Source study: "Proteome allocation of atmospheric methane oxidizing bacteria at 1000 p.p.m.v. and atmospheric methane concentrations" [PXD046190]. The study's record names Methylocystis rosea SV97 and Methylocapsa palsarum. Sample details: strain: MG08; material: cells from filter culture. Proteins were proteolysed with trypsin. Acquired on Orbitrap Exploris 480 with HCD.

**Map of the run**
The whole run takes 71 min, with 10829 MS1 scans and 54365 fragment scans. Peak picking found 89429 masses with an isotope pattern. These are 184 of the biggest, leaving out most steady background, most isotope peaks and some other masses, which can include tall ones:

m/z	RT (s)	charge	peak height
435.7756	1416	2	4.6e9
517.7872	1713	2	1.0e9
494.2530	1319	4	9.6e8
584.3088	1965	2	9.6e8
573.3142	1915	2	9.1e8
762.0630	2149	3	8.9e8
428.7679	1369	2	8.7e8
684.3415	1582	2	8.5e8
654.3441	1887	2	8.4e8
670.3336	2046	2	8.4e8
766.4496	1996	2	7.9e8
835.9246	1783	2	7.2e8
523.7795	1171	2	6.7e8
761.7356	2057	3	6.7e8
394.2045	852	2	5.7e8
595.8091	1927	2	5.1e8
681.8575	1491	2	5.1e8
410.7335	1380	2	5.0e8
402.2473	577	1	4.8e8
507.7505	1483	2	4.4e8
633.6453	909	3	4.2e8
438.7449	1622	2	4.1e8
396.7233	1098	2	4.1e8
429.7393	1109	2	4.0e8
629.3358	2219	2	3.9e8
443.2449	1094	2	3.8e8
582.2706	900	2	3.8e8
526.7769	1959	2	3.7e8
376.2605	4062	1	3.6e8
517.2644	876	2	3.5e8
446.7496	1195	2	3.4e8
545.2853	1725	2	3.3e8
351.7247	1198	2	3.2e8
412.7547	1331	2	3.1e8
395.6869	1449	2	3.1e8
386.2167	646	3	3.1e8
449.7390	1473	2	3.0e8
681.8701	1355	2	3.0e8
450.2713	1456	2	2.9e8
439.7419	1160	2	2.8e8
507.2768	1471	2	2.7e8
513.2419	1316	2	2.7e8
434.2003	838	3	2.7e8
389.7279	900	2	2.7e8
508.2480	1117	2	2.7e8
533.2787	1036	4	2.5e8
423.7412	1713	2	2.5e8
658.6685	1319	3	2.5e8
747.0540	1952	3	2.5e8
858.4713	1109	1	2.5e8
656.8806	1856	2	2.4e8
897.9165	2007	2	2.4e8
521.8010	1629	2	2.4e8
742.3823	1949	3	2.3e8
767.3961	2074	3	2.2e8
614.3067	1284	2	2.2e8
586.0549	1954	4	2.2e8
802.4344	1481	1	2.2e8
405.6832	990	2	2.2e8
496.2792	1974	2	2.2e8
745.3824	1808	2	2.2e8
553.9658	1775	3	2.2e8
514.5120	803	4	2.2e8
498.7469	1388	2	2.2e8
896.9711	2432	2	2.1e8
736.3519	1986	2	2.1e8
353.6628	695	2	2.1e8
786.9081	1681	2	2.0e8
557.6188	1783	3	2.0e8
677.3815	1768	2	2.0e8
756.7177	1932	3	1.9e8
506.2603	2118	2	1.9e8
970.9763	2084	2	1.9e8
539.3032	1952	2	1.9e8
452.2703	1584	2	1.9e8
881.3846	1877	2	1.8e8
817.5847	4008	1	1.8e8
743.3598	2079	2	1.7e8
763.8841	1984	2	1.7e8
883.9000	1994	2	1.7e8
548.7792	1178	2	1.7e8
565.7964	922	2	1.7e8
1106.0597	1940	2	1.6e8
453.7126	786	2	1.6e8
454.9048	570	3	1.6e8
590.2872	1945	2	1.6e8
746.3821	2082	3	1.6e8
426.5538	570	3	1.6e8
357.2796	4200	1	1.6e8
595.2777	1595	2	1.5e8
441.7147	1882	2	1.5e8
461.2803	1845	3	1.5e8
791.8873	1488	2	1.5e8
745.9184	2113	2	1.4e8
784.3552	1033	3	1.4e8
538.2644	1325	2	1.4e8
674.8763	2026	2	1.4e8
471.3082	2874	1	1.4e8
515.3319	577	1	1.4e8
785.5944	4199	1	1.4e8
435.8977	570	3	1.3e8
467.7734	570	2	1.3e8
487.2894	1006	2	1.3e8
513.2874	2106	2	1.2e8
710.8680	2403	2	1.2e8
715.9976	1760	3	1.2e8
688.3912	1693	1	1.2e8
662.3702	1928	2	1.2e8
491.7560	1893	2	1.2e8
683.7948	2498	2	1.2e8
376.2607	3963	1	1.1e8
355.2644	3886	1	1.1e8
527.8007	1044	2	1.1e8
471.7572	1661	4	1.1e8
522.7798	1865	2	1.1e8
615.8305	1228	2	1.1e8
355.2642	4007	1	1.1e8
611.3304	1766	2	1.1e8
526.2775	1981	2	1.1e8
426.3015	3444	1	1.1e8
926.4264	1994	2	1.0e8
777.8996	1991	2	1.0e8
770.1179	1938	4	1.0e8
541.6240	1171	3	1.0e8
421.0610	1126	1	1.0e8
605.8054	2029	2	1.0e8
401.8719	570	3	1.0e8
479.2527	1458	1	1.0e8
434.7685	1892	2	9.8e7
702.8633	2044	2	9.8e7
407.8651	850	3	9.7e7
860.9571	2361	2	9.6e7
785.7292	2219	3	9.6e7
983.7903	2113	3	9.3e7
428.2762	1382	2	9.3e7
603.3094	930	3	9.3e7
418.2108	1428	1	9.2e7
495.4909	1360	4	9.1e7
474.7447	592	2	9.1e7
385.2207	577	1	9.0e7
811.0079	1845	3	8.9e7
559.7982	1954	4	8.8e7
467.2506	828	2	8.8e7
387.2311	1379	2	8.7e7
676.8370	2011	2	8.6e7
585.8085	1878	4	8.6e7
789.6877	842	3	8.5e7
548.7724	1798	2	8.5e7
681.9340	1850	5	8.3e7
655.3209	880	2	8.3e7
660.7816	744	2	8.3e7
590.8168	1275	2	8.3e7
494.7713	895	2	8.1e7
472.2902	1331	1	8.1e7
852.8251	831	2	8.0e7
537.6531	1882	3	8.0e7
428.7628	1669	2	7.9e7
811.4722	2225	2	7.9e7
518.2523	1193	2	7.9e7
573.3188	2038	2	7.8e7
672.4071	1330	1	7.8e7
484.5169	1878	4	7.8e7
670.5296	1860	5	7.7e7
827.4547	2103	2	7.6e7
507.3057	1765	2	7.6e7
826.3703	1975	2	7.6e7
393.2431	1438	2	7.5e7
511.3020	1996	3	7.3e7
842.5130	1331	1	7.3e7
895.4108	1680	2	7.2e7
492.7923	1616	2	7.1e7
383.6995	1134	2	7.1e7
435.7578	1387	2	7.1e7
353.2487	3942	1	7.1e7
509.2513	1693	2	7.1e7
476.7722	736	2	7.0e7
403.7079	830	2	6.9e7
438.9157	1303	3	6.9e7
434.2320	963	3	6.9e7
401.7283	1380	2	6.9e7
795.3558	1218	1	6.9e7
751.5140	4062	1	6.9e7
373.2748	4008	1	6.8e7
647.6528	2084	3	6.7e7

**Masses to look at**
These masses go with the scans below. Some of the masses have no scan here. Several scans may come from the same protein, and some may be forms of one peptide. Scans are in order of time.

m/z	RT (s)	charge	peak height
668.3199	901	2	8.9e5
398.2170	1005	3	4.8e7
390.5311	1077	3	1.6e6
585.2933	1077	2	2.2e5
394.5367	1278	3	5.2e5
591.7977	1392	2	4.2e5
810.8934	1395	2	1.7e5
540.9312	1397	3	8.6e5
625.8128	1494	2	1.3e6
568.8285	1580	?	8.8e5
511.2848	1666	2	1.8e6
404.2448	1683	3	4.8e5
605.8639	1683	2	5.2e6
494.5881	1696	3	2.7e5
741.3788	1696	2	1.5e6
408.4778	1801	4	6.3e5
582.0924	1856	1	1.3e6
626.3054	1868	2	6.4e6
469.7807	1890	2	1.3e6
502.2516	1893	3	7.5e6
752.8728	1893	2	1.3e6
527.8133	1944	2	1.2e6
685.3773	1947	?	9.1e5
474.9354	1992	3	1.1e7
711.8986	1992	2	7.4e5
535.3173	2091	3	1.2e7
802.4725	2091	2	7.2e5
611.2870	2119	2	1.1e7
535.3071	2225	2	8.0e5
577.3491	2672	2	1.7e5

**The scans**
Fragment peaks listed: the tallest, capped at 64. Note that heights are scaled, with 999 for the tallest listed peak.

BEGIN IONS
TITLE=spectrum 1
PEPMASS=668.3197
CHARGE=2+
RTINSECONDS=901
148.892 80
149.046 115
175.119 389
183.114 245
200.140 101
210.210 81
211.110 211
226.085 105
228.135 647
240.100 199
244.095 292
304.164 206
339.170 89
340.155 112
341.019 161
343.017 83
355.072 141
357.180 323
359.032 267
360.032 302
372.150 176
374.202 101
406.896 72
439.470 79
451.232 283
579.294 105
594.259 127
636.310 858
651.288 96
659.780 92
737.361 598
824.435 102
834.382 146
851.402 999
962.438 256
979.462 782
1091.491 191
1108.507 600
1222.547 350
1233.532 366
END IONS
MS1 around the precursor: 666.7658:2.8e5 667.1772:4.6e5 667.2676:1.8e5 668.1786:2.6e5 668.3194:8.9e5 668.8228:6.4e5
Assignments: y_1 at 175.12, y_2 at 304.16, y_3 at 451.23, y_4 at 579.29, y_5 at 636.31, y_6 at 737.36, y_7 at 851.40, y_8 at 979.46, y_9 at 1108.51, y_10 at 1222.55, b_2 at 228.14, b_3 at 357.18, y_7-NH3 at 834.38, y_8-NH3 at 962.44, y_9-NH3 at 1091.49, b_2-NH3 at 211.11, b_3-H2O at 339.17, b_3-NH3 at 340.16, a_2 at 200.14, internal NE-H2O at 226.09, internal NE at 244.10, internal NEQ at 372.15
Assignment: INEQNTGQFER, 99%
From: Fe-S cluster assembly protein SufB (sufB, A0A3G8M6M4, Methylocystis rosea)

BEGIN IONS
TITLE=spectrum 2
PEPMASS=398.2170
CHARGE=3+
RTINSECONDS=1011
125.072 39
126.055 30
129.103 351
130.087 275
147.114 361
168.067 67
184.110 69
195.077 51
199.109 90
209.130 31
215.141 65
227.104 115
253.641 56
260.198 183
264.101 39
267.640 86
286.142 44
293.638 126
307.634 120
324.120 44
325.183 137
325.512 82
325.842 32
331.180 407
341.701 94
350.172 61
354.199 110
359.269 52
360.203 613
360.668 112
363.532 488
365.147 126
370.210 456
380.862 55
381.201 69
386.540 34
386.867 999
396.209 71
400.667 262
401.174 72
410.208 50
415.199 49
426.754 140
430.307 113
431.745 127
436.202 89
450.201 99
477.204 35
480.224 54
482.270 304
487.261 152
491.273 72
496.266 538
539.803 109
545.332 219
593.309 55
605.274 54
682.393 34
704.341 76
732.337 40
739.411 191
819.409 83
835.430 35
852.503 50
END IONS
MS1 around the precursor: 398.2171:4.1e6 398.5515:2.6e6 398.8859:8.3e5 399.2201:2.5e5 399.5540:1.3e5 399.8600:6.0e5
Assignments: -
Assignment: no reliable match

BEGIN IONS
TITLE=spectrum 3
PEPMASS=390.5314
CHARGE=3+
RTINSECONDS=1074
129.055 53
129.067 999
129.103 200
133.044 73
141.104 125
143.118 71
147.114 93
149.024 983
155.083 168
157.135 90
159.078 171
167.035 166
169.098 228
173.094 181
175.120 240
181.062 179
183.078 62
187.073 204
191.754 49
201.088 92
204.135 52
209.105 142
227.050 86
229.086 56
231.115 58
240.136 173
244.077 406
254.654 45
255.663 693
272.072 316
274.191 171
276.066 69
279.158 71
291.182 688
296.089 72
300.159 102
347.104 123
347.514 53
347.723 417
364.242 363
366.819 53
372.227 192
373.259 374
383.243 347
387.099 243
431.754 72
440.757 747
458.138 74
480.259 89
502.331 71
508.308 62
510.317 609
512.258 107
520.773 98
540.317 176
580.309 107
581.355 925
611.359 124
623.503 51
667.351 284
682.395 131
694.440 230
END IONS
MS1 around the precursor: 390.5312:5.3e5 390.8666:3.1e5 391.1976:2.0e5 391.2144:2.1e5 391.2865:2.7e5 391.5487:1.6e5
Assignments: y_1 at 175.12, y_2 at 274.19, y_3 at 373.26, y_4 at 510.32, y_4²⁺ at 255.66, y_5 at 581.36, y_5²⁺ at 291.18, y_6 at 694.44, y_6²⁺ at 347.72, y_7²⁺ at 383.24, y_8²⁺ at 440.76, y_9²⁺ at 520.77, y_8-H2O²⁺ at 431.75, y_9-NH3²⁺ at 512.26, b_2-H2O at 272.07, b_3-H2O at 387.10, b_4-H2O at 458.14, internal DA-CO at 159.08, internal DA at 187.07, internal AH at 209.11, internal C[Carbamidomethyl]D at 276.07, internal DAI at 300.16, internal C[Carbamidomethyl]DA at 347.10, imm(C(cam)) at 133.04
Assignment: EC[Carbamidomethyl]DAIAHVVR, 99%
From: Ribosome-binding ATPase YchF (ychF, A0A3G8M292, Methylocystis rosea)

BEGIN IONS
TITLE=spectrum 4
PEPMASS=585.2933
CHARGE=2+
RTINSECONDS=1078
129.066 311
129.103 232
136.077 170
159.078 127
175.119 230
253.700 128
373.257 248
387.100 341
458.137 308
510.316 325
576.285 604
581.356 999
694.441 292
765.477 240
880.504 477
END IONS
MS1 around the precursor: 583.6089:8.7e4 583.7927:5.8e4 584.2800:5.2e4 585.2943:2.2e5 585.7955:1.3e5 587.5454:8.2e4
Same neutral mass as scan 3, at another charge and at about the same time. The peaks in common include that scan's y_1, y_3, y_4, y_5 and y_6.
Assignments: y_1 at 175.12, y_3 at 373.26, y_4 at 510.32, y_5 at 581.36, y_6 at 694.44, y_7 at 765.48, y_8 at 880.50, b_3-H2O at 387.10, b_4-H2O at 458.14, precursor-H2O²⁺ at 576.29
Assignment: EC[Carbamidomethyl]DAIAHVVR, 99%
From: Ribosome-binding ATPase YchF (ychF, A0A3G8M292, Methylocystis rosea)

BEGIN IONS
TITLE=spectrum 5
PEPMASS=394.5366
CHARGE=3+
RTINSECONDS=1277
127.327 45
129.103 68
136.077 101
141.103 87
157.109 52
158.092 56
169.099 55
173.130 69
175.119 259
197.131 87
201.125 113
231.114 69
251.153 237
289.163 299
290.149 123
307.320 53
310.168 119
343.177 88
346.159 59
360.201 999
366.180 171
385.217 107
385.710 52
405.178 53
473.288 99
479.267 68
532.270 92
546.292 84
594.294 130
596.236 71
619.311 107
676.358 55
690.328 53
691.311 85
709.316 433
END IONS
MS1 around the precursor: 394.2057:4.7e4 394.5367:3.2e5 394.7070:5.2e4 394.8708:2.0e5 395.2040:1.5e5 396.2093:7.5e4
Assignments: y_1 at 175.12, y_2 at 289.16, y_3 at 360.20, y_4 at 473.29, b_2 at 251.15, b_3 at 366.18, b_4 at 479.27, b_5 at 594.29, b_6 at 709.32, y_1-H2O at 157.11, y_1-NH3 at 158.09, y_3-NH3 at 343.18, b_6-H2O at 691.31, b_6-H2O²⁺ at 346.16
Assignment: LHDLDDIANR, 50%; alternatively LHDLDDLANR, 50%
From: phosphoenolpyruvate--protein phosphotransferase (SAMN05444581_109132, A0A1I4A8M5)

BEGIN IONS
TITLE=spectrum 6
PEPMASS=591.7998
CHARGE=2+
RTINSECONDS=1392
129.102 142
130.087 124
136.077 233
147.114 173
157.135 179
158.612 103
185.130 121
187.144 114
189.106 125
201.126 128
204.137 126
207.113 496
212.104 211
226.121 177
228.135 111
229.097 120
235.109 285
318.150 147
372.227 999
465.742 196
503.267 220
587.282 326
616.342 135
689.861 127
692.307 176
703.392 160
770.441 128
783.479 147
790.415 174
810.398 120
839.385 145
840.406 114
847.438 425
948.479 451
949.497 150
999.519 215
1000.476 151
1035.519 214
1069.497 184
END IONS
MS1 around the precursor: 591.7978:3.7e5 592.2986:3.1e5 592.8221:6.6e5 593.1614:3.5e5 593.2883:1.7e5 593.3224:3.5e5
Assignments: y_1 at 147.11, y_3 at 372.23, y_4 at 503.27, y_7 at 790.42, y_8 at 847.44, y_9 at 948.48, y_10 at 1035.52, b_2 at 235.11, y_1-H2O at 129.10, y_1-NH3 at 130.09, y_9-H2O²⁺ at 465.74, b_3-H2O at 318.15, a_2 at 207.11, internal SI at 201.13, internal PQ at 226.12
Assignment: FSTGSSIMPQK, 99%
From: Argininosuccinate lyase (argH, A0A1I3WE53)

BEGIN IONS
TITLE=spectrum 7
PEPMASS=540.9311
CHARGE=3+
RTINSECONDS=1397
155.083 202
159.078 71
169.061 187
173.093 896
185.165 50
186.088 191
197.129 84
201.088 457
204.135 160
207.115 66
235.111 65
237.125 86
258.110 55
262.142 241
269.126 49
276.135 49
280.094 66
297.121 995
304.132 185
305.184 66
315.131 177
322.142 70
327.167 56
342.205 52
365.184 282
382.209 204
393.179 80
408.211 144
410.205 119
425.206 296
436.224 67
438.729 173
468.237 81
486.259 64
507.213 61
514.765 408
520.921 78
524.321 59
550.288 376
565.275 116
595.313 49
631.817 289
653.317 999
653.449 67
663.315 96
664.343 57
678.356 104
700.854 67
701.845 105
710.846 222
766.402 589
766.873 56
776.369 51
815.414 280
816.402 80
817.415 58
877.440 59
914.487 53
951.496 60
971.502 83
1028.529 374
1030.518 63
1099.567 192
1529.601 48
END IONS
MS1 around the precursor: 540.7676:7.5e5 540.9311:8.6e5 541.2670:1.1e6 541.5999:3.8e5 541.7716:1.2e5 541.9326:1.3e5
Assignments: y_2 at 204.14, y_3 at 305.18, y_4 at 436.22, y_5 at 565.28, y_6 at 678.36, y_7 at 815.41, y_7²⁺ at 408.21, y_8 at 914.49, y_9 at 971.50, y_9²⁺ at 486.26, y_10 at 1028.53, y_10²⁺ at 514.77, y_11 at 1099.57, y_11²⁺ at 550.29, y_12²⁺ at 631.82, y_14²⁺ at 710.85, b_2 at 201.09, b_3 at 258.11, y_14-H2O²⁺ at 701.85, y_15-NH3²⁺ at 766.87, a_2 at 173.09, internal AGG at 186.09, internal GTY-H2O at 304.13, internal GTY at 322.14, internal GTYA at 393.18
Assignment: AEGTYAGGVHLEMTGK, 99%
From: Phospho-2-dehydro-3-deoxyheptonate aldolase (SAMN05444581_108110, A0A1I3ZQC1)

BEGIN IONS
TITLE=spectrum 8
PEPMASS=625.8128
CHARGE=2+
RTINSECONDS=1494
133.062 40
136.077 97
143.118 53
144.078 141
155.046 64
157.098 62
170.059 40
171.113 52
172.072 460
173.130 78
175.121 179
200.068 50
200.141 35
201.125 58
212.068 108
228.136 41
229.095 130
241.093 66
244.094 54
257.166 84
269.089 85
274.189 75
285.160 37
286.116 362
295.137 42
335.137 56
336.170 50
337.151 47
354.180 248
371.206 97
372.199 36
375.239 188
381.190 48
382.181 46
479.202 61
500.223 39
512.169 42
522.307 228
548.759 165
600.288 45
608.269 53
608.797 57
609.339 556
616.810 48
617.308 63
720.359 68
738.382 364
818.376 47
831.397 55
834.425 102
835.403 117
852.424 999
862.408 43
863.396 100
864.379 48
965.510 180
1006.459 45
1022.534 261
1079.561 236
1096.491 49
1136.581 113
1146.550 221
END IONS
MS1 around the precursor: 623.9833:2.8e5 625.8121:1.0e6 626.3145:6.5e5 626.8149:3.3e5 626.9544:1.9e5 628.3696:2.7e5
Assignments: y_1 at 175.12, y_2 at 274.19, y_3 at 375.24, y_4 at 522.31, y_5 at 609.34, y_6 at 738.38, y_7 at 852.42, y_8 at 965.51, y_9 at 1022.53, y_10 at 1079.56, y_11 at 1136.58, b_2 at 172.07, b_3 at 229.10, b_4 at 286.12, y_2-NH3 at 257.17, y_7-H2O at 834.43, y_7-NH3 at 835.40, b_2-NH3 at 155.05, b_3-NH3 at 212.07, b_4-NH3 at 269.09, b_5-H2O at 381.19, a_2 at 144.08, precursor-H2O²⁺ at 616.81, precursor-NH3²⁺ at 617.31, internal GL-CO at 143.12, internal GL at 171.11, internal TV-CO at 173.13, internal LN-CO at 200.14, internal TV at 201.13, internal LN at 228.14, internal NE at 244.09, internal GLN at 285.16
Assignment: NGGGLNESFTVR, 99%
From: Large ribosomal subunit protein bL19 (rplS, A0A1I3Y630)

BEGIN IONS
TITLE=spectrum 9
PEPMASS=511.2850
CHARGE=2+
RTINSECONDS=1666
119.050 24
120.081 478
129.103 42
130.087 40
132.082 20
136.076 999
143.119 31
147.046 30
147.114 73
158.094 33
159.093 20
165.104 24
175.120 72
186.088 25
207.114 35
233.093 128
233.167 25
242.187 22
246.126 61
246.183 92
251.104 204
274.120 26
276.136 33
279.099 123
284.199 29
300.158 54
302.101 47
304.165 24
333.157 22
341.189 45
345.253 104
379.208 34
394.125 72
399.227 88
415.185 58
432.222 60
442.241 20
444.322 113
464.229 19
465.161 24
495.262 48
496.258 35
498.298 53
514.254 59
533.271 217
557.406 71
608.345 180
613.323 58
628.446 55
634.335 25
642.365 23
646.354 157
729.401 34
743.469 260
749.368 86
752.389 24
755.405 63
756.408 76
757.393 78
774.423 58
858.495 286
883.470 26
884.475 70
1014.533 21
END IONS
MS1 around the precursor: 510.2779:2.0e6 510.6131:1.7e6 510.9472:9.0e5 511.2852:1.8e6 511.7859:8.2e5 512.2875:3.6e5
Assignments: y_1 at 147.11, y_2 at 246.18, y_3 at 345.25, y_4 at 444.32, y_5 at 557.41, y_6 at 628.45, y_7 at 743.47, y_8 at 858.50, b_2 at 279.10, b_3 at 394.13, b_4 at 465.16, y_1-H2O at 129.10, y_1-NH3 at 130.09, a_2 at 251.10, internal AIV at 284.20, internal DAI at 300.16, internal DDA at 302.10, internal DAIV at 399.23, internal DDAI at 415.19, imm(Y) at 136.08
Assignment: YDDAIVVVK, 99%
From: Acetylglutamate kinase (argB, A0A3G8M0Z5, Methylocystis rosea)

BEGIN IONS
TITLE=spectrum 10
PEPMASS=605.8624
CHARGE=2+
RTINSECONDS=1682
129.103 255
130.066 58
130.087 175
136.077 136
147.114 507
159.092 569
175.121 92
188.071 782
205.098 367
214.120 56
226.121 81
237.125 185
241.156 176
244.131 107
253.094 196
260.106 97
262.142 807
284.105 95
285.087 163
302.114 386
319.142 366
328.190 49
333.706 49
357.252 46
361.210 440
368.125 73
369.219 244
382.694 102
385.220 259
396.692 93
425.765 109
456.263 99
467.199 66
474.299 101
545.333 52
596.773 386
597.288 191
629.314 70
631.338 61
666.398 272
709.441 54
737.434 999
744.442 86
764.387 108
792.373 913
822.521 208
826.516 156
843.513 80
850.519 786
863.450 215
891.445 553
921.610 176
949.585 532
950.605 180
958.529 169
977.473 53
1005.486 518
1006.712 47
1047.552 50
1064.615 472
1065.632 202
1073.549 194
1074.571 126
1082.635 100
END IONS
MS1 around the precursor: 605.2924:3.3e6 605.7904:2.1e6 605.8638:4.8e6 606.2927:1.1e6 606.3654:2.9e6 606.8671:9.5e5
Assignments: y_1 at 147.11, y_2 at 262.14, y_3 at 361.21, y_4 at 474.30, y_5 at 545.33, y_8 at 826.52, b_3 at 385.22, b_4 at 456.26, b_6 at 666.40, b_6²⁺ at 333.71, b_7 at 737.43, b_7²⁺ at 369.22, b_8 at 850.52, b_8²⁺ at 425.77, b_9 at 949.59, b_10 at 1064.62, y_1-H2O at 129.10, y_1-NH3 at 130.09, y_2-H2O at 244.13, a_7 at 709.44, a_8 at 822.52, internal IVD at 328.19
Assignment: RIDAPLAIVDK, 99%
From: Ribose-phosphate pyrophosphokinase (prs, A0A1I3ZMQ6)

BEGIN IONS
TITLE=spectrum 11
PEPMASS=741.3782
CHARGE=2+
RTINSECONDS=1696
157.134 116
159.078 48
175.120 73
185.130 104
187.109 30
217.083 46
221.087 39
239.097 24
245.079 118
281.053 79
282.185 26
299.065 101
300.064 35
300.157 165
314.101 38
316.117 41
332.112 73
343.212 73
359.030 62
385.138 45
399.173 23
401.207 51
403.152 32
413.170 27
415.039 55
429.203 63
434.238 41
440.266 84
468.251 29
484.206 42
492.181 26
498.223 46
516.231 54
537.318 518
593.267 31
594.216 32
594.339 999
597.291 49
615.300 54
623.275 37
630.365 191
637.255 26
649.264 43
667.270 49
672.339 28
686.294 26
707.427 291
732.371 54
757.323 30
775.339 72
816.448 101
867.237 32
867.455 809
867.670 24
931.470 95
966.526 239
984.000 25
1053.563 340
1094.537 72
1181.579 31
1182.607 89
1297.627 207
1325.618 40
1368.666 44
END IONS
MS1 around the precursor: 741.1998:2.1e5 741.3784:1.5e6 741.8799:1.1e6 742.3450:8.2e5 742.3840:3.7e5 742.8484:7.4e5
Assignments: y_1 at 175.12, y_3 at 343.21, y_4 at 440.27, y_5 at 537.32, y_6 at 594.34, y_7 at 707.43, y_8 at 867.46, y_8²⁺ at 434.24, y_9 at 966.53, y_10 at 1053.56, y_11 at 1182.61, y_12 at 1297.63, y_13 at 1368.67, b_2 at 185.13, b_3 at 300.16, b_4 at 429.20, b_5 at 516.23, b_6 at 615.30, b_7 at 775.34, b_5-H2O at 498.22, b_6-H2O at 597.29, b_7-H2O at 757.32, a_2 at 157.13, a_4 at 401.21, precursor-H2O²⁺ at 732.37, internal SV at 187.11, internal ES at 217.08, internal DE at 245.08, internal DES-H2O at 314.10, internal ADE at 316.12, internal DES at 332.11, internal ADES at 403.15
Assignment: LADESVC[Carbamidomethyl]LGPPPAR, 99%
From: Biotin carboxylase (SAMN05444581_102178, A0A1I3WX18)

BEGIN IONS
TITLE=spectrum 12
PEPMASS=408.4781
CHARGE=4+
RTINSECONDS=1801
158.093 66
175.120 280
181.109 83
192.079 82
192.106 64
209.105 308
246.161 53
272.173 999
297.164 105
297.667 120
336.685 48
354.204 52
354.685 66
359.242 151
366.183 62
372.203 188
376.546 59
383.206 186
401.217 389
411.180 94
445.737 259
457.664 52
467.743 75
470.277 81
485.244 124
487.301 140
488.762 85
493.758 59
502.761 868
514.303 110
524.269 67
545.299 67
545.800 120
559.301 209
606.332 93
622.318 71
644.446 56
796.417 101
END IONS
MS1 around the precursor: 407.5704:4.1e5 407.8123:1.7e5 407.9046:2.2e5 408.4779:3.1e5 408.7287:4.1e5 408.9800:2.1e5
Assignments: y_1 at 175.12, y_2 at 272.17, y_3 at 401.22, y_4 at 514.30, b_2 at 209.11, b_7²⁺ at 372.20, b_8²⁺ at 445.74, b_9²⁺ at 502.76, b_10²⁺ at 559.30, y_1-NH3 at 158.09, y_3-H2O at 383.21, y_3-H2O²⁺ at 192.11, b_9-H2O²⁺ at 493.76, a_2 at 181.11
Assignment: AHGLNIHFNLIEPR, 99%
From: Ketol-acid reductoisomerase (NADP(+)) (ilvC, A0A1I3XDG5)

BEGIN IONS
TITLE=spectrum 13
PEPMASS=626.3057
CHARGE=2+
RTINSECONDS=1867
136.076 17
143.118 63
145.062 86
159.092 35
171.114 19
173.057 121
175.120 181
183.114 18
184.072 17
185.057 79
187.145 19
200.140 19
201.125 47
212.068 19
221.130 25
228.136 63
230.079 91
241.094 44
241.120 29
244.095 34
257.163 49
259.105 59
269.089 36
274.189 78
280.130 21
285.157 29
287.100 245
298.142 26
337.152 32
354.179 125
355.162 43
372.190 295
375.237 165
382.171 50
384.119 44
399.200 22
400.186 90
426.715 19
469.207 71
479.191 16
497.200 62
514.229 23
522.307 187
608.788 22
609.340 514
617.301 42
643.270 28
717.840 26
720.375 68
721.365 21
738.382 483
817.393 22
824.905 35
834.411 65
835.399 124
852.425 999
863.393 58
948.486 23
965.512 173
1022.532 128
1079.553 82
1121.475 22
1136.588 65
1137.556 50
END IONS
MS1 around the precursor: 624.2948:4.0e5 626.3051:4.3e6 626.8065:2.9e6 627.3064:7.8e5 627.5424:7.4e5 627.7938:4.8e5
Against scan 8, the neutral mass is about 0.99 Da heavier. The peaks in common include scan 8's y_3, y_4, y_5, y_6, y_7, y_8, y_9 and y_10. Moved by the same mass: scan 8's b_2 to 173.06, b_3 to 230.08, b_4 to 287.10.
Assignments: y_1 at 175.12, y_2 at 274.19, y_3 at 375.24, y_4 at 522.31, y_5 at 609.34, y_6 at 738.38, y_7 at 852.43, y_7²⁺ at 426.72, y_8 at 965.51, y_9 at 1022.53, y_10 at 1079.55, b_2 at 173.06, b_3 at 230.08, b_4 at 287.10, b_5 at 400.19, b_6 at 514.23, b_7 at 643.27, y_2-NH3 at 257.16, y_6-H2O at 720.38, y_7-H2O at 834.41, y_7-NH3 at 835.40, y_8-NH3 at 948.49, b_3-H2O at 212.07, b_4-H2O at 269.09, b_5-H2O at 382.17, b_6-NH3 at 497.20, a_2 at 145.06, a_4 at 259.11, a_5 at 372.19, precursor-H2O²⁺ at 617.30, internal GL-CO at 143.12, internal GL at 171.11, internal TV-H2O at 183.11, internal LN-CO at 200.14, internal TV at 201.13, internal LN at 228.14, internal NE at 244.10, internal GLN at 285.16
Assignment: N[Deamidated]GGGLNESFTVR, 98%
From: Large ribosomal subunit protein bL19 (rplS, A0A1I3Y630)

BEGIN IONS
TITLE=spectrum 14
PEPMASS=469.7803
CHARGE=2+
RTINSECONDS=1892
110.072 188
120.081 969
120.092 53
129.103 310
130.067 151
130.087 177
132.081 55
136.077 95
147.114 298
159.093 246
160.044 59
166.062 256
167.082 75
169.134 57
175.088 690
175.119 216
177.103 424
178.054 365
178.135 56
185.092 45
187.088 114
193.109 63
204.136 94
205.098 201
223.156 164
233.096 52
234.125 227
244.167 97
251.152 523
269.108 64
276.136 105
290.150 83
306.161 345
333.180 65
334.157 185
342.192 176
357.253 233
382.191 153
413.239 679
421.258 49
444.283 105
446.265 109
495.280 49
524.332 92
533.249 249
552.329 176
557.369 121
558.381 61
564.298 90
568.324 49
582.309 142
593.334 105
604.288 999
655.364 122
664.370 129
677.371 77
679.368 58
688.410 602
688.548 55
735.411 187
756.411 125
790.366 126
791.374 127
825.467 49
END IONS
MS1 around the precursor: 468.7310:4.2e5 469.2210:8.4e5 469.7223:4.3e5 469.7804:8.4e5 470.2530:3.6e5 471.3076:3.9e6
Assignments: y_1 at 147.11, y_3 at 357.25, y_4 at 444.28, y_5 at 557.37, y_6 at 688.41, y_7 at 825.47, y_7²⁺ at 413.24, b_2 at 251.15, b_3 at 382.19, b_4 at 495.28, b_5 at 582.31, b_6 at 679.37, y_1-H2O at 129.10, y_1-NH3 at 130.09, b_5-H2O at 564.30, a_2 at 223.16, imm(H) at 110.07
Assignment: LHMLSPLK, 99%
From: Methylene-tetrahydromethanopterin dehydrogenase (SAMN05444581_10186, A0A1I3VT65)

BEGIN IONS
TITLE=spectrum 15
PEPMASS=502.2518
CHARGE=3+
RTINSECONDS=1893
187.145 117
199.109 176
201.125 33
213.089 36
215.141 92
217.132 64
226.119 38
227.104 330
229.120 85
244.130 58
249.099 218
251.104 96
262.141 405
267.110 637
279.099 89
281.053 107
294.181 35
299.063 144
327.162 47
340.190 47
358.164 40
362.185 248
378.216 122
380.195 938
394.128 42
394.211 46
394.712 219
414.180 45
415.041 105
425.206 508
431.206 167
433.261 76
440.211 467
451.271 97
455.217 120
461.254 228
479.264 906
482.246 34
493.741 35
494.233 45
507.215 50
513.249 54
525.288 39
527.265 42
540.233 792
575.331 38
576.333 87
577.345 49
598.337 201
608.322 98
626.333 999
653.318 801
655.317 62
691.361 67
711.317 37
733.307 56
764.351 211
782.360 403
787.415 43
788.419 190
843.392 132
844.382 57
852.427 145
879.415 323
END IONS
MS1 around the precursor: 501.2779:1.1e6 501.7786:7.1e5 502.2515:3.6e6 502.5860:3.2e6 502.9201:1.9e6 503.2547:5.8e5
Assignments: y_2 at 262.14, y_3 at 425.21, y_4 at 540.23, y_5 at 653.32, y_5²⁺ at 327.16, y_6 at 782.36, y_7 at 879.42, y_7²⁺ at 440.21, b_2 at 267.11, b_3 at 380.20, b_4 at 479.26, b_5 at 626.33, b_7 at 852.43, y_2-H2O at 244.13, y_6-H2O at 764.35, y_7-H2O²⁺ at 431.21, b_2-H2O at 249.10, b_3-H2O at 362.19, b_4-H2O at 461.25, b_5-H2O at 608.32, a_4 at 451.27, a_5 at 598.34, internal PE-CO at 199.11, internal ID-CO at 201.13, internal PE at 227.10, internal ID at 229.12, internal DY-CO at 251.10, internal DY at 279.10, internal PEI at 340.19, internal EID at 358.16, internal DYD at 394.13, internal PEID at 455.22, internal IDYD at 507.22, internal PEIDYD at 733.31
Assignment: EHIVFPEIDYDK, 99%
From: Large ribosomal subunit protein uL5 (rplE, A0ABX6EKJ4, Methylocystis rosea)

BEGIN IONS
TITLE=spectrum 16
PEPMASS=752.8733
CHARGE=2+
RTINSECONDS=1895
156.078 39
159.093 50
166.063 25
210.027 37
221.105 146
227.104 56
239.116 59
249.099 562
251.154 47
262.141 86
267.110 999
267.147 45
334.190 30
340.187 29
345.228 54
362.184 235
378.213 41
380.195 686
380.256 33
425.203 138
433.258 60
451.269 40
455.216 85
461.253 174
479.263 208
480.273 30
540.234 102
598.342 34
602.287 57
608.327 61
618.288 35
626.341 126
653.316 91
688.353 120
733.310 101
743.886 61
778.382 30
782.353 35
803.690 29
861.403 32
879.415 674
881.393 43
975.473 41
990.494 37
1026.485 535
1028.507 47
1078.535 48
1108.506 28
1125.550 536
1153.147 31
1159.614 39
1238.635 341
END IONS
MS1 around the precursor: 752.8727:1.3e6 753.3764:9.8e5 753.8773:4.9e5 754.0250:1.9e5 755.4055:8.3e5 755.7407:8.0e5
The same neutral mass as scan 15, at another charge and at about the same time. Shared peaks include that scan's b_3, b_4, y_2, y_3, y_4, y_5, y_6 and y_7.
Assignments: y_2 at 262.14, y_3 at 425.20, y_4 at 540.23, y_5 at 653.32, y_6 at 782.35, y_7 at 879.42, y_8 at 1026.49, y_9 at 1125.55, y_10 at 1238.64, y_11²⁺ at 688.35, b_2 at 267.11, b_3 at 380.20, b_4 at 479.26, y_7-H2O at 861.40, b_2-H2O at 249.10, b_3-H2O at 362.18, b_4-H2O at 461.25, b_5-H2O at 608.33, a_2 at 239.12, a_4 at 451.27, internal PE at 227.10, internal HI at 251.15, internal PEI at 340.19, internal PEID at 455.22, internal PEIDYD at 733.31
Assignment: EHIVFPEIDYDK, 99%
From: Large ribosomal subunit protein uL5 (rplE, A0ABX6EKJ4, Methylocystis rosea)

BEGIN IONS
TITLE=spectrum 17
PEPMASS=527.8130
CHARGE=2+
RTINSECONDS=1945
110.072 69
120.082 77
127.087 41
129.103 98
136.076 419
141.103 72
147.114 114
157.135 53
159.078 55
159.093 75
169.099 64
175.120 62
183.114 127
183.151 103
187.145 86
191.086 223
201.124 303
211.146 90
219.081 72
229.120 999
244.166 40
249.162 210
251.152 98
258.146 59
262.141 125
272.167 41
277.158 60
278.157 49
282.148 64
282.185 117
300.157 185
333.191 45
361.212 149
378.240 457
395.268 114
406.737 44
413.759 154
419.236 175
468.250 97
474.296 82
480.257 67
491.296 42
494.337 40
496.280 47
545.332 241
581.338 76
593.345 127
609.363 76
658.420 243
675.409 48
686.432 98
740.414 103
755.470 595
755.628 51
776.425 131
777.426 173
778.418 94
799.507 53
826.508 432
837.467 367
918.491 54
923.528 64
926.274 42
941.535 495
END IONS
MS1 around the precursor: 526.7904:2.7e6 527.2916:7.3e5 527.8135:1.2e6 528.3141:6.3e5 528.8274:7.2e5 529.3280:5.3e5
Against scan 10, the neutral mass is about 156.10 Da lighter. Shared peaks include scan 10's y_1, y_2, y_3, y_4, y_5 and y_8. Moved by the same mass: scan 10's b_3 to 229.12 (b_2 here), b_4 to 300.16 (b_3 here), b_7 to 581.34 (b_6 here).
Assignments: y_1 at 147.11, y_2 at 262.14, y_3 at 361.21, y_4 at 474.30, y_5 at 545.33, y_6 at 658.42, y_7 at 755.47, y_7²⁺ at 378.24, y_8 at 826.51, y_8²⁺ at 413.76, y_9 at 941.54, b_2 at 229.12, b_3 at 300.16, b_6 at 581.34, y_1-H2O at 129.10, y_9-H2O at 923.53, b_3-H2O at 282.15, a_2 at 201.12, internal AP-CO at 141.10, internal AP at 169.10, internal PL-CO at 183.15, internal PL at 211.15, internal APL at 282.19, internal PLAI at 395.27, internal PLAIV at 494.34, internal PLAIVD at 609.36
Assignment: IDAPLAIVDK, 99%
From: Ribose-phosphate pyrophosphokinase (prs, A0A1I3ZMQ6)

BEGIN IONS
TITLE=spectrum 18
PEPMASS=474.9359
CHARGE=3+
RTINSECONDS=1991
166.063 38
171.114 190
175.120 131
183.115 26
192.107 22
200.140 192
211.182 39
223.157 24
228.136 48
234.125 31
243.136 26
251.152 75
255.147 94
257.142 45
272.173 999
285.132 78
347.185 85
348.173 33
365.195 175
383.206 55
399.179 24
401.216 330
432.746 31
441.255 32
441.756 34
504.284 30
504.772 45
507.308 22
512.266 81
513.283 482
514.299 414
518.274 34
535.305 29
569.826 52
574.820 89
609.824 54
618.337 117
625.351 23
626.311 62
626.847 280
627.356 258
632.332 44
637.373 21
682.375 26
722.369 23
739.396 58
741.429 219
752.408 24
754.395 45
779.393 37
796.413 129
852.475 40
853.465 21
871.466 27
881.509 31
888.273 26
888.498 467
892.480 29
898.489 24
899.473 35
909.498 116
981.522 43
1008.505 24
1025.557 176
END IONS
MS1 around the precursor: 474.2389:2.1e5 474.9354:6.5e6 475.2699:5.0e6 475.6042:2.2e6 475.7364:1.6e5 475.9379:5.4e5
Relative to scan 12, the neutral mass is about 208.10 Da lighter. Shared peaks include scan 12's y_1, y_2, y_3 and y_4.
Assignments: y_1 at 175.12, y_2 at 272.17, y_3 at 401.22, y_4 at 514.30, y_6 at 741.43, y_7 at 888.50, y_8 at 1025.56, y_8²⁺ at 513.28, y_9²⁺ at 569.83, y_10²⁺ at 626.85, b_2 at 171.11, b_5 at 535.31, b_6 at 682.38, b_7 at 796.41, b_8 at 909.50, y_2-NH3 at 255.15, y_3-H2O at 383.21, y_3-H2O²⁺ at 192.11, y_7-NH3 at 871.47, y_8-NH3²⁺ at 504.77, y_10-NH3²⁺ at 618.34, b_5-NH3 at 518.27, b_7-NH3 at 779.39, b_8-NH3 at 892.48, a_5 at 507.31, a_8 at 881.51, internal LN-CO at 200.14, internal IH-CO at 223.16, internal LN at 228.14, internal IE at 243.14, internal IH at 251.15, internal NIH at 365.20, internal HFN at 399.18, internal NIHF at 512.27
Assignment: GLNIHFNLIEPR, 99%
From: Ketol-acid reductoisomerase (NADP(+)) (ilvC, A0A1I3XDG5)

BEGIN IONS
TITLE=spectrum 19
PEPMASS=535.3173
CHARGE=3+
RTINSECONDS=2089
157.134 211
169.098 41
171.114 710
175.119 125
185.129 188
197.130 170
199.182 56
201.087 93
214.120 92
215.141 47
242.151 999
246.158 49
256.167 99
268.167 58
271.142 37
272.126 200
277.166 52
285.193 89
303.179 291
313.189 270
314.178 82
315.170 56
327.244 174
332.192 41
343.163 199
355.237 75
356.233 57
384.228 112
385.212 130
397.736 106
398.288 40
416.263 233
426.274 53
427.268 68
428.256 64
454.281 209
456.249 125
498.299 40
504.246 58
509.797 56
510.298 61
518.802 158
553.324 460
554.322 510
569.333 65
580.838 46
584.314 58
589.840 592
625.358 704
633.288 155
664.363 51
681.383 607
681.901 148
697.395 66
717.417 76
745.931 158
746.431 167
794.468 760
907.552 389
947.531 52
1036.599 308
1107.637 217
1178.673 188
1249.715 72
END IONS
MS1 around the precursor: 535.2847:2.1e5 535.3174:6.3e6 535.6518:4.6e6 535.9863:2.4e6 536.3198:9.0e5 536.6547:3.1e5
Assignments: y_1 at 175.12, y_2 at 246.16, y_3 at 303.18, y_4 at 416.26, y_5 at 553.32, y_5²⁺ at 277.17, y_6 at 681.38, y_7 at 794.47, y_7²⁺ at 397.74, y_8 at 907.55, y_8²⁺ at 454.28, y_9 at 1036.60, y_9²⁺ at 518.80, y_10 at 1107.64, y_10²⁺ at 554.32, y_11 at 1178.67, y_11²⁺ at 589.84, y_12 at 1249.72, y_12²⁺ at 625.36, y_13²⁺ at 681.90, y_14²⁺ at 717.42, y_15²⁺ at 745.93, b_2 at 171.11, b_3 at 242.15, b_4 at 355.24, b_5 at 426.27, b_8 at 697.40, y_6-NH3 at 664.36, y_9-H2O²⁺ at 509.80, y_11-H2O²⁺ at 580.84, a_4 at 327.24, internal AL-CO at 157.13, internal AL at 185.13, internal AE at 201.09, internal AAA at 214.12, internal ALA at 256.17, internal AAE at 272.13, internal GALA at 313.19, internal AAAE at 343.16, internal AAEI at 385.21, y_9-H2O²⁺ iso1 at 510.30, y_15²⁺ iso1 at 746.43
Assignment: LGALAAAEIIQHIGAR, 99%
From: Adenosine kinase (SAMN05444581_109117, A0A1I4A6S0)

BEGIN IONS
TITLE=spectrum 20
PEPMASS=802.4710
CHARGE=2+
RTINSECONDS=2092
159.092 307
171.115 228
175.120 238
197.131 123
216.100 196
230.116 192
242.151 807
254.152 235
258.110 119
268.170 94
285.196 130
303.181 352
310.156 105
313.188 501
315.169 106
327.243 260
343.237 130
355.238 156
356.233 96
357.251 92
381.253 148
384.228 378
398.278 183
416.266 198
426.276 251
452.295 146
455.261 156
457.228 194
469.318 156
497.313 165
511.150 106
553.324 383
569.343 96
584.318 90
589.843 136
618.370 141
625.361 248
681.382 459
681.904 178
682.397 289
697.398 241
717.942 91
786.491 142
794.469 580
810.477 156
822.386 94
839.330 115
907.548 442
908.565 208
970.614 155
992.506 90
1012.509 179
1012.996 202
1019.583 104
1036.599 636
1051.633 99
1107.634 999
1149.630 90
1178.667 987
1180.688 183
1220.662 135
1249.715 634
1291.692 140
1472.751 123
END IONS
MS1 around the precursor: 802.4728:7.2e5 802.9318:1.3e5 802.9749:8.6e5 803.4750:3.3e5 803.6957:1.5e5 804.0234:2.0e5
Same neutral mass as scan 19, at another charge and at about the same time. Recurring here: that scan's y_8, y_9, y_10, y_11, y_11²⁺, y_12, y_12²⁺ and y_13²⁺.
Assignments: y_1 at 175.12, y_3 at 303.18, y_4 at 416.27, y_5 at 553.32, y_6 at 681.38, y_7 at 794.47, y_8 at 907.55, y_9 at 1036.60, y_10 at 1107.63, y_11 at 1178.67, y_11²⁺ at 589.84, y_12 at 1249.72, y_12²⁺ at 625.36, y_13²⁺ at 681.90, b_2 at 171.12, b_3 at 242.15, b_4 at 355.24, b_5 at 426.28, b_6 at 497.31, b_8 at 697.40, b_9 at 810.48, b_11 at 1051.63, y_9-NH3 at 1019.58, a_4 at 327.24, a_5 at 398.28, a_6 at 469.32, internal GALA at 313.19
Assignment: LGALAAAEIIQHIGAR, 99%
From: Adenosine kinase (SAMN05444581_109117, A0A1I4A6S0)

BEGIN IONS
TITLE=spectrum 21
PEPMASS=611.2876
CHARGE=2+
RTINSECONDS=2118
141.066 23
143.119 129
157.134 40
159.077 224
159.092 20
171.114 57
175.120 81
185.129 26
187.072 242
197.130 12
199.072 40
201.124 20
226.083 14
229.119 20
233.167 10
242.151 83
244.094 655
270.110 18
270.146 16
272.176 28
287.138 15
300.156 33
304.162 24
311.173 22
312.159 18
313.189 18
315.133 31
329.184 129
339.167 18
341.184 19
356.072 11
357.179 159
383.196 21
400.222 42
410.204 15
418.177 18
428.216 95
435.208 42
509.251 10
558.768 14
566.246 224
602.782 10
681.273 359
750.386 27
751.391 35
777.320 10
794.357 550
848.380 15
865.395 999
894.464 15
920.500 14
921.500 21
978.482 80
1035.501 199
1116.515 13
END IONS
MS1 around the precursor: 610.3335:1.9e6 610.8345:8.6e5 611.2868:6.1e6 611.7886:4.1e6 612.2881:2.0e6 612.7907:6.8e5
Assignments: y_1 at 175.12, y_2 at 304.16, y_3 at 435.21, y_4 at 566.25, y_5 at 681.27, y_6 at 794.36, y_7 at 865.40, y_8 at 978.48, y_9 at 1035.50, b_2 at 187.07, b_3 at 244.09, b_4 at 357.18, b_5 at 428.22, y_2-NH3 at 287.14, y_3-NH3 at 418.18, y_9-H2O²⁺ at 509.25, b_3-H2O at 226.08, b_4-H2O at 339.17, b_5-H2O at 410.20, a_2 at 159.08, a_4 at 329.18, a_5 at 400.22, internal GL-CO at 143.12, internal LA-CO at 157.13, internal GL at 171.11, internal LA at 185.13, internal LD-CO at 201.12, internal LD at 229.12, internal AGL at 242.15, internal ALD at 300.16, internal AGLA at 313.19
Assignment: DAGLALDMMER, 99%
From: Methylene-tetrahydromethanopterin dehydrogenase (SAMN05444581_10186, A0A1I3VT65)

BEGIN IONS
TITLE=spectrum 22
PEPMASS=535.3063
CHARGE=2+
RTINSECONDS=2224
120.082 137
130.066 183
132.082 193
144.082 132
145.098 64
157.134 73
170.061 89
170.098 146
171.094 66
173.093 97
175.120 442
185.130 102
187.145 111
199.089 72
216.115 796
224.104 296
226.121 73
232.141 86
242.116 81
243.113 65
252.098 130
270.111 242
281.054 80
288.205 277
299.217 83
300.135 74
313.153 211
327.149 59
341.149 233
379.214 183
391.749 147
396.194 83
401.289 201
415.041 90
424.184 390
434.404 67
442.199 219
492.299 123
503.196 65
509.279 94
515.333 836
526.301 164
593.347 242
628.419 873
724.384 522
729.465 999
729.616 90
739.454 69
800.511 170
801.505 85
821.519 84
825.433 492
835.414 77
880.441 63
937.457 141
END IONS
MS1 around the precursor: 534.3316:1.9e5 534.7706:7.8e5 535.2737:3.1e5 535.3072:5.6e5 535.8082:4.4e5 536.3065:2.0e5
Assignments: y_1 at 175.12, y_2 at 288.21, y_3 at 401.29, y_4 at 515.33, y_5 at 628.42, y_6 at 729.47, y_7 at 800.51, b_3 at 270.11, b_4 at 341.15, b_5 at 442.20, y_7-H2O²⁺ at 391.75, b_3-H2O at 252.10, b_5-H2O at 424.18, a_3 at 242.12, a_4 at 313.15, precursor-H2O²⁺ at 526.30, internal AT-CO at 145.10, internal AT at 173.09
Assignment: [Gln->pyro-Glu]-QSAATLNLIR, 50%; alternatively [Gln->pyro-Glu]-QSAATLNLLR, 50%
From: Phospho-2-dehydro-3-deoxyheptonate aldolase (SAMN05444581_108110, A0A1I3ZQC1)

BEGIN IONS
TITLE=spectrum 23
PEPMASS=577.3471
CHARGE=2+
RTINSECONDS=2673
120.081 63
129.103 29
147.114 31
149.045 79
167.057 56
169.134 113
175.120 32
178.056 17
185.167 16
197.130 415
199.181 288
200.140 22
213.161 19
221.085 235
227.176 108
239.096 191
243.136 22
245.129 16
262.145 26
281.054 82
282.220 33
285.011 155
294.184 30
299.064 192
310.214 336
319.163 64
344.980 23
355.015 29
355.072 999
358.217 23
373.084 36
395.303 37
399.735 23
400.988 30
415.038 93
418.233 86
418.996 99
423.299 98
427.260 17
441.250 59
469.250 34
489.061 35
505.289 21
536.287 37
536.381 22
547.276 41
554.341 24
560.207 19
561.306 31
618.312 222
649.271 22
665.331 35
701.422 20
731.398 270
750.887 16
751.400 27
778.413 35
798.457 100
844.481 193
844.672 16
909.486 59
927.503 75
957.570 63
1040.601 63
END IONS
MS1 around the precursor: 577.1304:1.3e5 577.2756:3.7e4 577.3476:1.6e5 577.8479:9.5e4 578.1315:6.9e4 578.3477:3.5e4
Assignments: y_1 at 147.11, y_2 at 319.16, y_5 at 618.31, y_6 at 731.40, y_9 at 1040.60, b_2 at 227.18, b_4 at 423.30, b_5 at 536.38, y_1-H2O at 129.10, a_2 at 199.18, a_4 at 395.30, internal LPV at 310.21
Assignment: LLPVIDALD[Carbamidomethyl]K, 65%; alternatively LLPVID[Carbamidomethyl]ALDK, 5%
From: SSD domain-containing protein (SAMN05444581_103166, A0A1I3XIQ5), if the peptide is right

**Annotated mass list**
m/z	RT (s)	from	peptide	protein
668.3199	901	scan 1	INEQNTGQFER	sufB
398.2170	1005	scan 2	unknown	-
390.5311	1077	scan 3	EC[Carbamidomethyl]DAIAHVVR	ychF
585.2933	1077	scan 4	EC[Carbamidomethyl]DAIAHVVR	ychF
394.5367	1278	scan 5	LHDLDDIANR (I or L uncertain)	phosphoenolpyruvate--protein phosphotransferase (A0A1I4A8M5)
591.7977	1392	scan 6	FSTGSSIMPQK	argH
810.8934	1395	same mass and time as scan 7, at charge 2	AEGTYAGGVHLEMTGK	Phospho-2-dehydro-3-deoxyheptonate aldolase (A0A1I3ZQC1)
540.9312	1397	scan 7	AEGTYAGGVHLEMTGK	Phospho-2-dehydro-3-deoxyheptonate aldolase (A0A1I3ZQC1)
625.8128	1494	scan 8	NGGGLNESFTVR	rplS
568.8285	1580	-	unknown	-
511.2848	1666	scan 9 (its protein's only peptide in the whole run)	YDDAIVVVK	argB (rests on one peptide)
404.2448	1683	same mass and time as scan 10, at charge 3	RIDAPLAIVDK	prs
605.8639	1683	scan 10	RIDAPLAIVDK	prs
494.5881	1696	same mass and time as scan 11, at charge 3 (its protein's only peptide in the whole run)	LADESVC[Carbamidomethyl]LGPPPAR	Biotin carboxylase (A0A1I3WX18) (rests on one peptide)
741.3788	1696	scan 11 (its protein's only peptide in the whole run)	LADESVC[Carbamidomethyl]LGPPPAR	Biotin carboxylase (A0A1I3WX18) (rests on one peptide)
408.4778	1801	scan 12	AHGLNIHFNLIEPR	ilvC
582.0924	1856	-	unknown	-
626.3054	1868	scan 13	N[Deamidated]GGGLNESFTVR	rplS
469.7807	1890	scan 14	LHMLSPLK	Methylene-tetrahydromethanopterin dehydrogenase (A0A1I3VT65)
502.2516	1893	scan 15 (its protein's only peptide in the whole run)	EHIVFPEIDYDK	rplE (rests on one peptide)
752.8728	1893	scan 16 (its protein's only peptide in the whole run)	EHIVFPEIDYDK	rplE (rests on one peptide)
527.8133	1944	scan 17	IDAPLAIVDK	prs
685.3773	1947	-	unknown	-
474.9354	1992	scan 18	GLNIHFNLIEPR	ilvC
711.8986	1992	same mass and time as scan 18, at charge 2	GLNIHFNLIEPR	ilvC
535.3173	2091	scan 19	LGALAAAEIIQHIGAR	Adenosine kinase (A0A1I4A6S0)
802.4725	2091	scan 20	LGALAAAEIIQHIGAR	Adenosine kinase (A0A1I4A6S0)
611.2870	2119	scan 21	DAGLALDMMER	Methylene-tetrahydromethanopterin dehydrogenase (A0A1I3VT65)
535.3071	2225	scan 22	[Gln->pyro-Glu]-QSAATLNLIR (I or L uncertain)	Phospho-2-dehydro-3-deoxyheptonate aldolase (A0A1I3ZQC1)
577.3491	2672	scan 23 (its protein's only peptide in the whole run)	LLPVIDALD[Carbamidomethyl]K (uncertain)	SSD domain-containing protein (A0A1I3XIQ5), if the peptide is right (rests on one peptide)

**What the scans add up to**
- Scans 7 and 22: 2 peptides of Phospho-2-dehydro-3-deoxyheptonate aldolase (SAMN05444581_108110, A0A1I3ZQC1). These scans cover residues 161-170 and 386-401 of its 462 residues.
- Scans 10 and 17: 2 peptides of Ribose-phosphate pyrophosphokinase (prs, A0A1I3ZMQ6). These scans cover residues 180-190 of its 310 residues.
- Scans 12 and 18: 2 peptides of Ketol-acid reductoisomerase (NADP(+)) (ilvC, A0A1I3XDG5). These scans cover residues 107-120 of its 339 residues.
- Scans 14 and 21: 2 peptides of Methylene-tetrahydromethanopterin dehydrogenase (SAMN05444581_10186, A0A1I3VT65). These scans cover residues 6-13 and 69-79 of its 295 residues.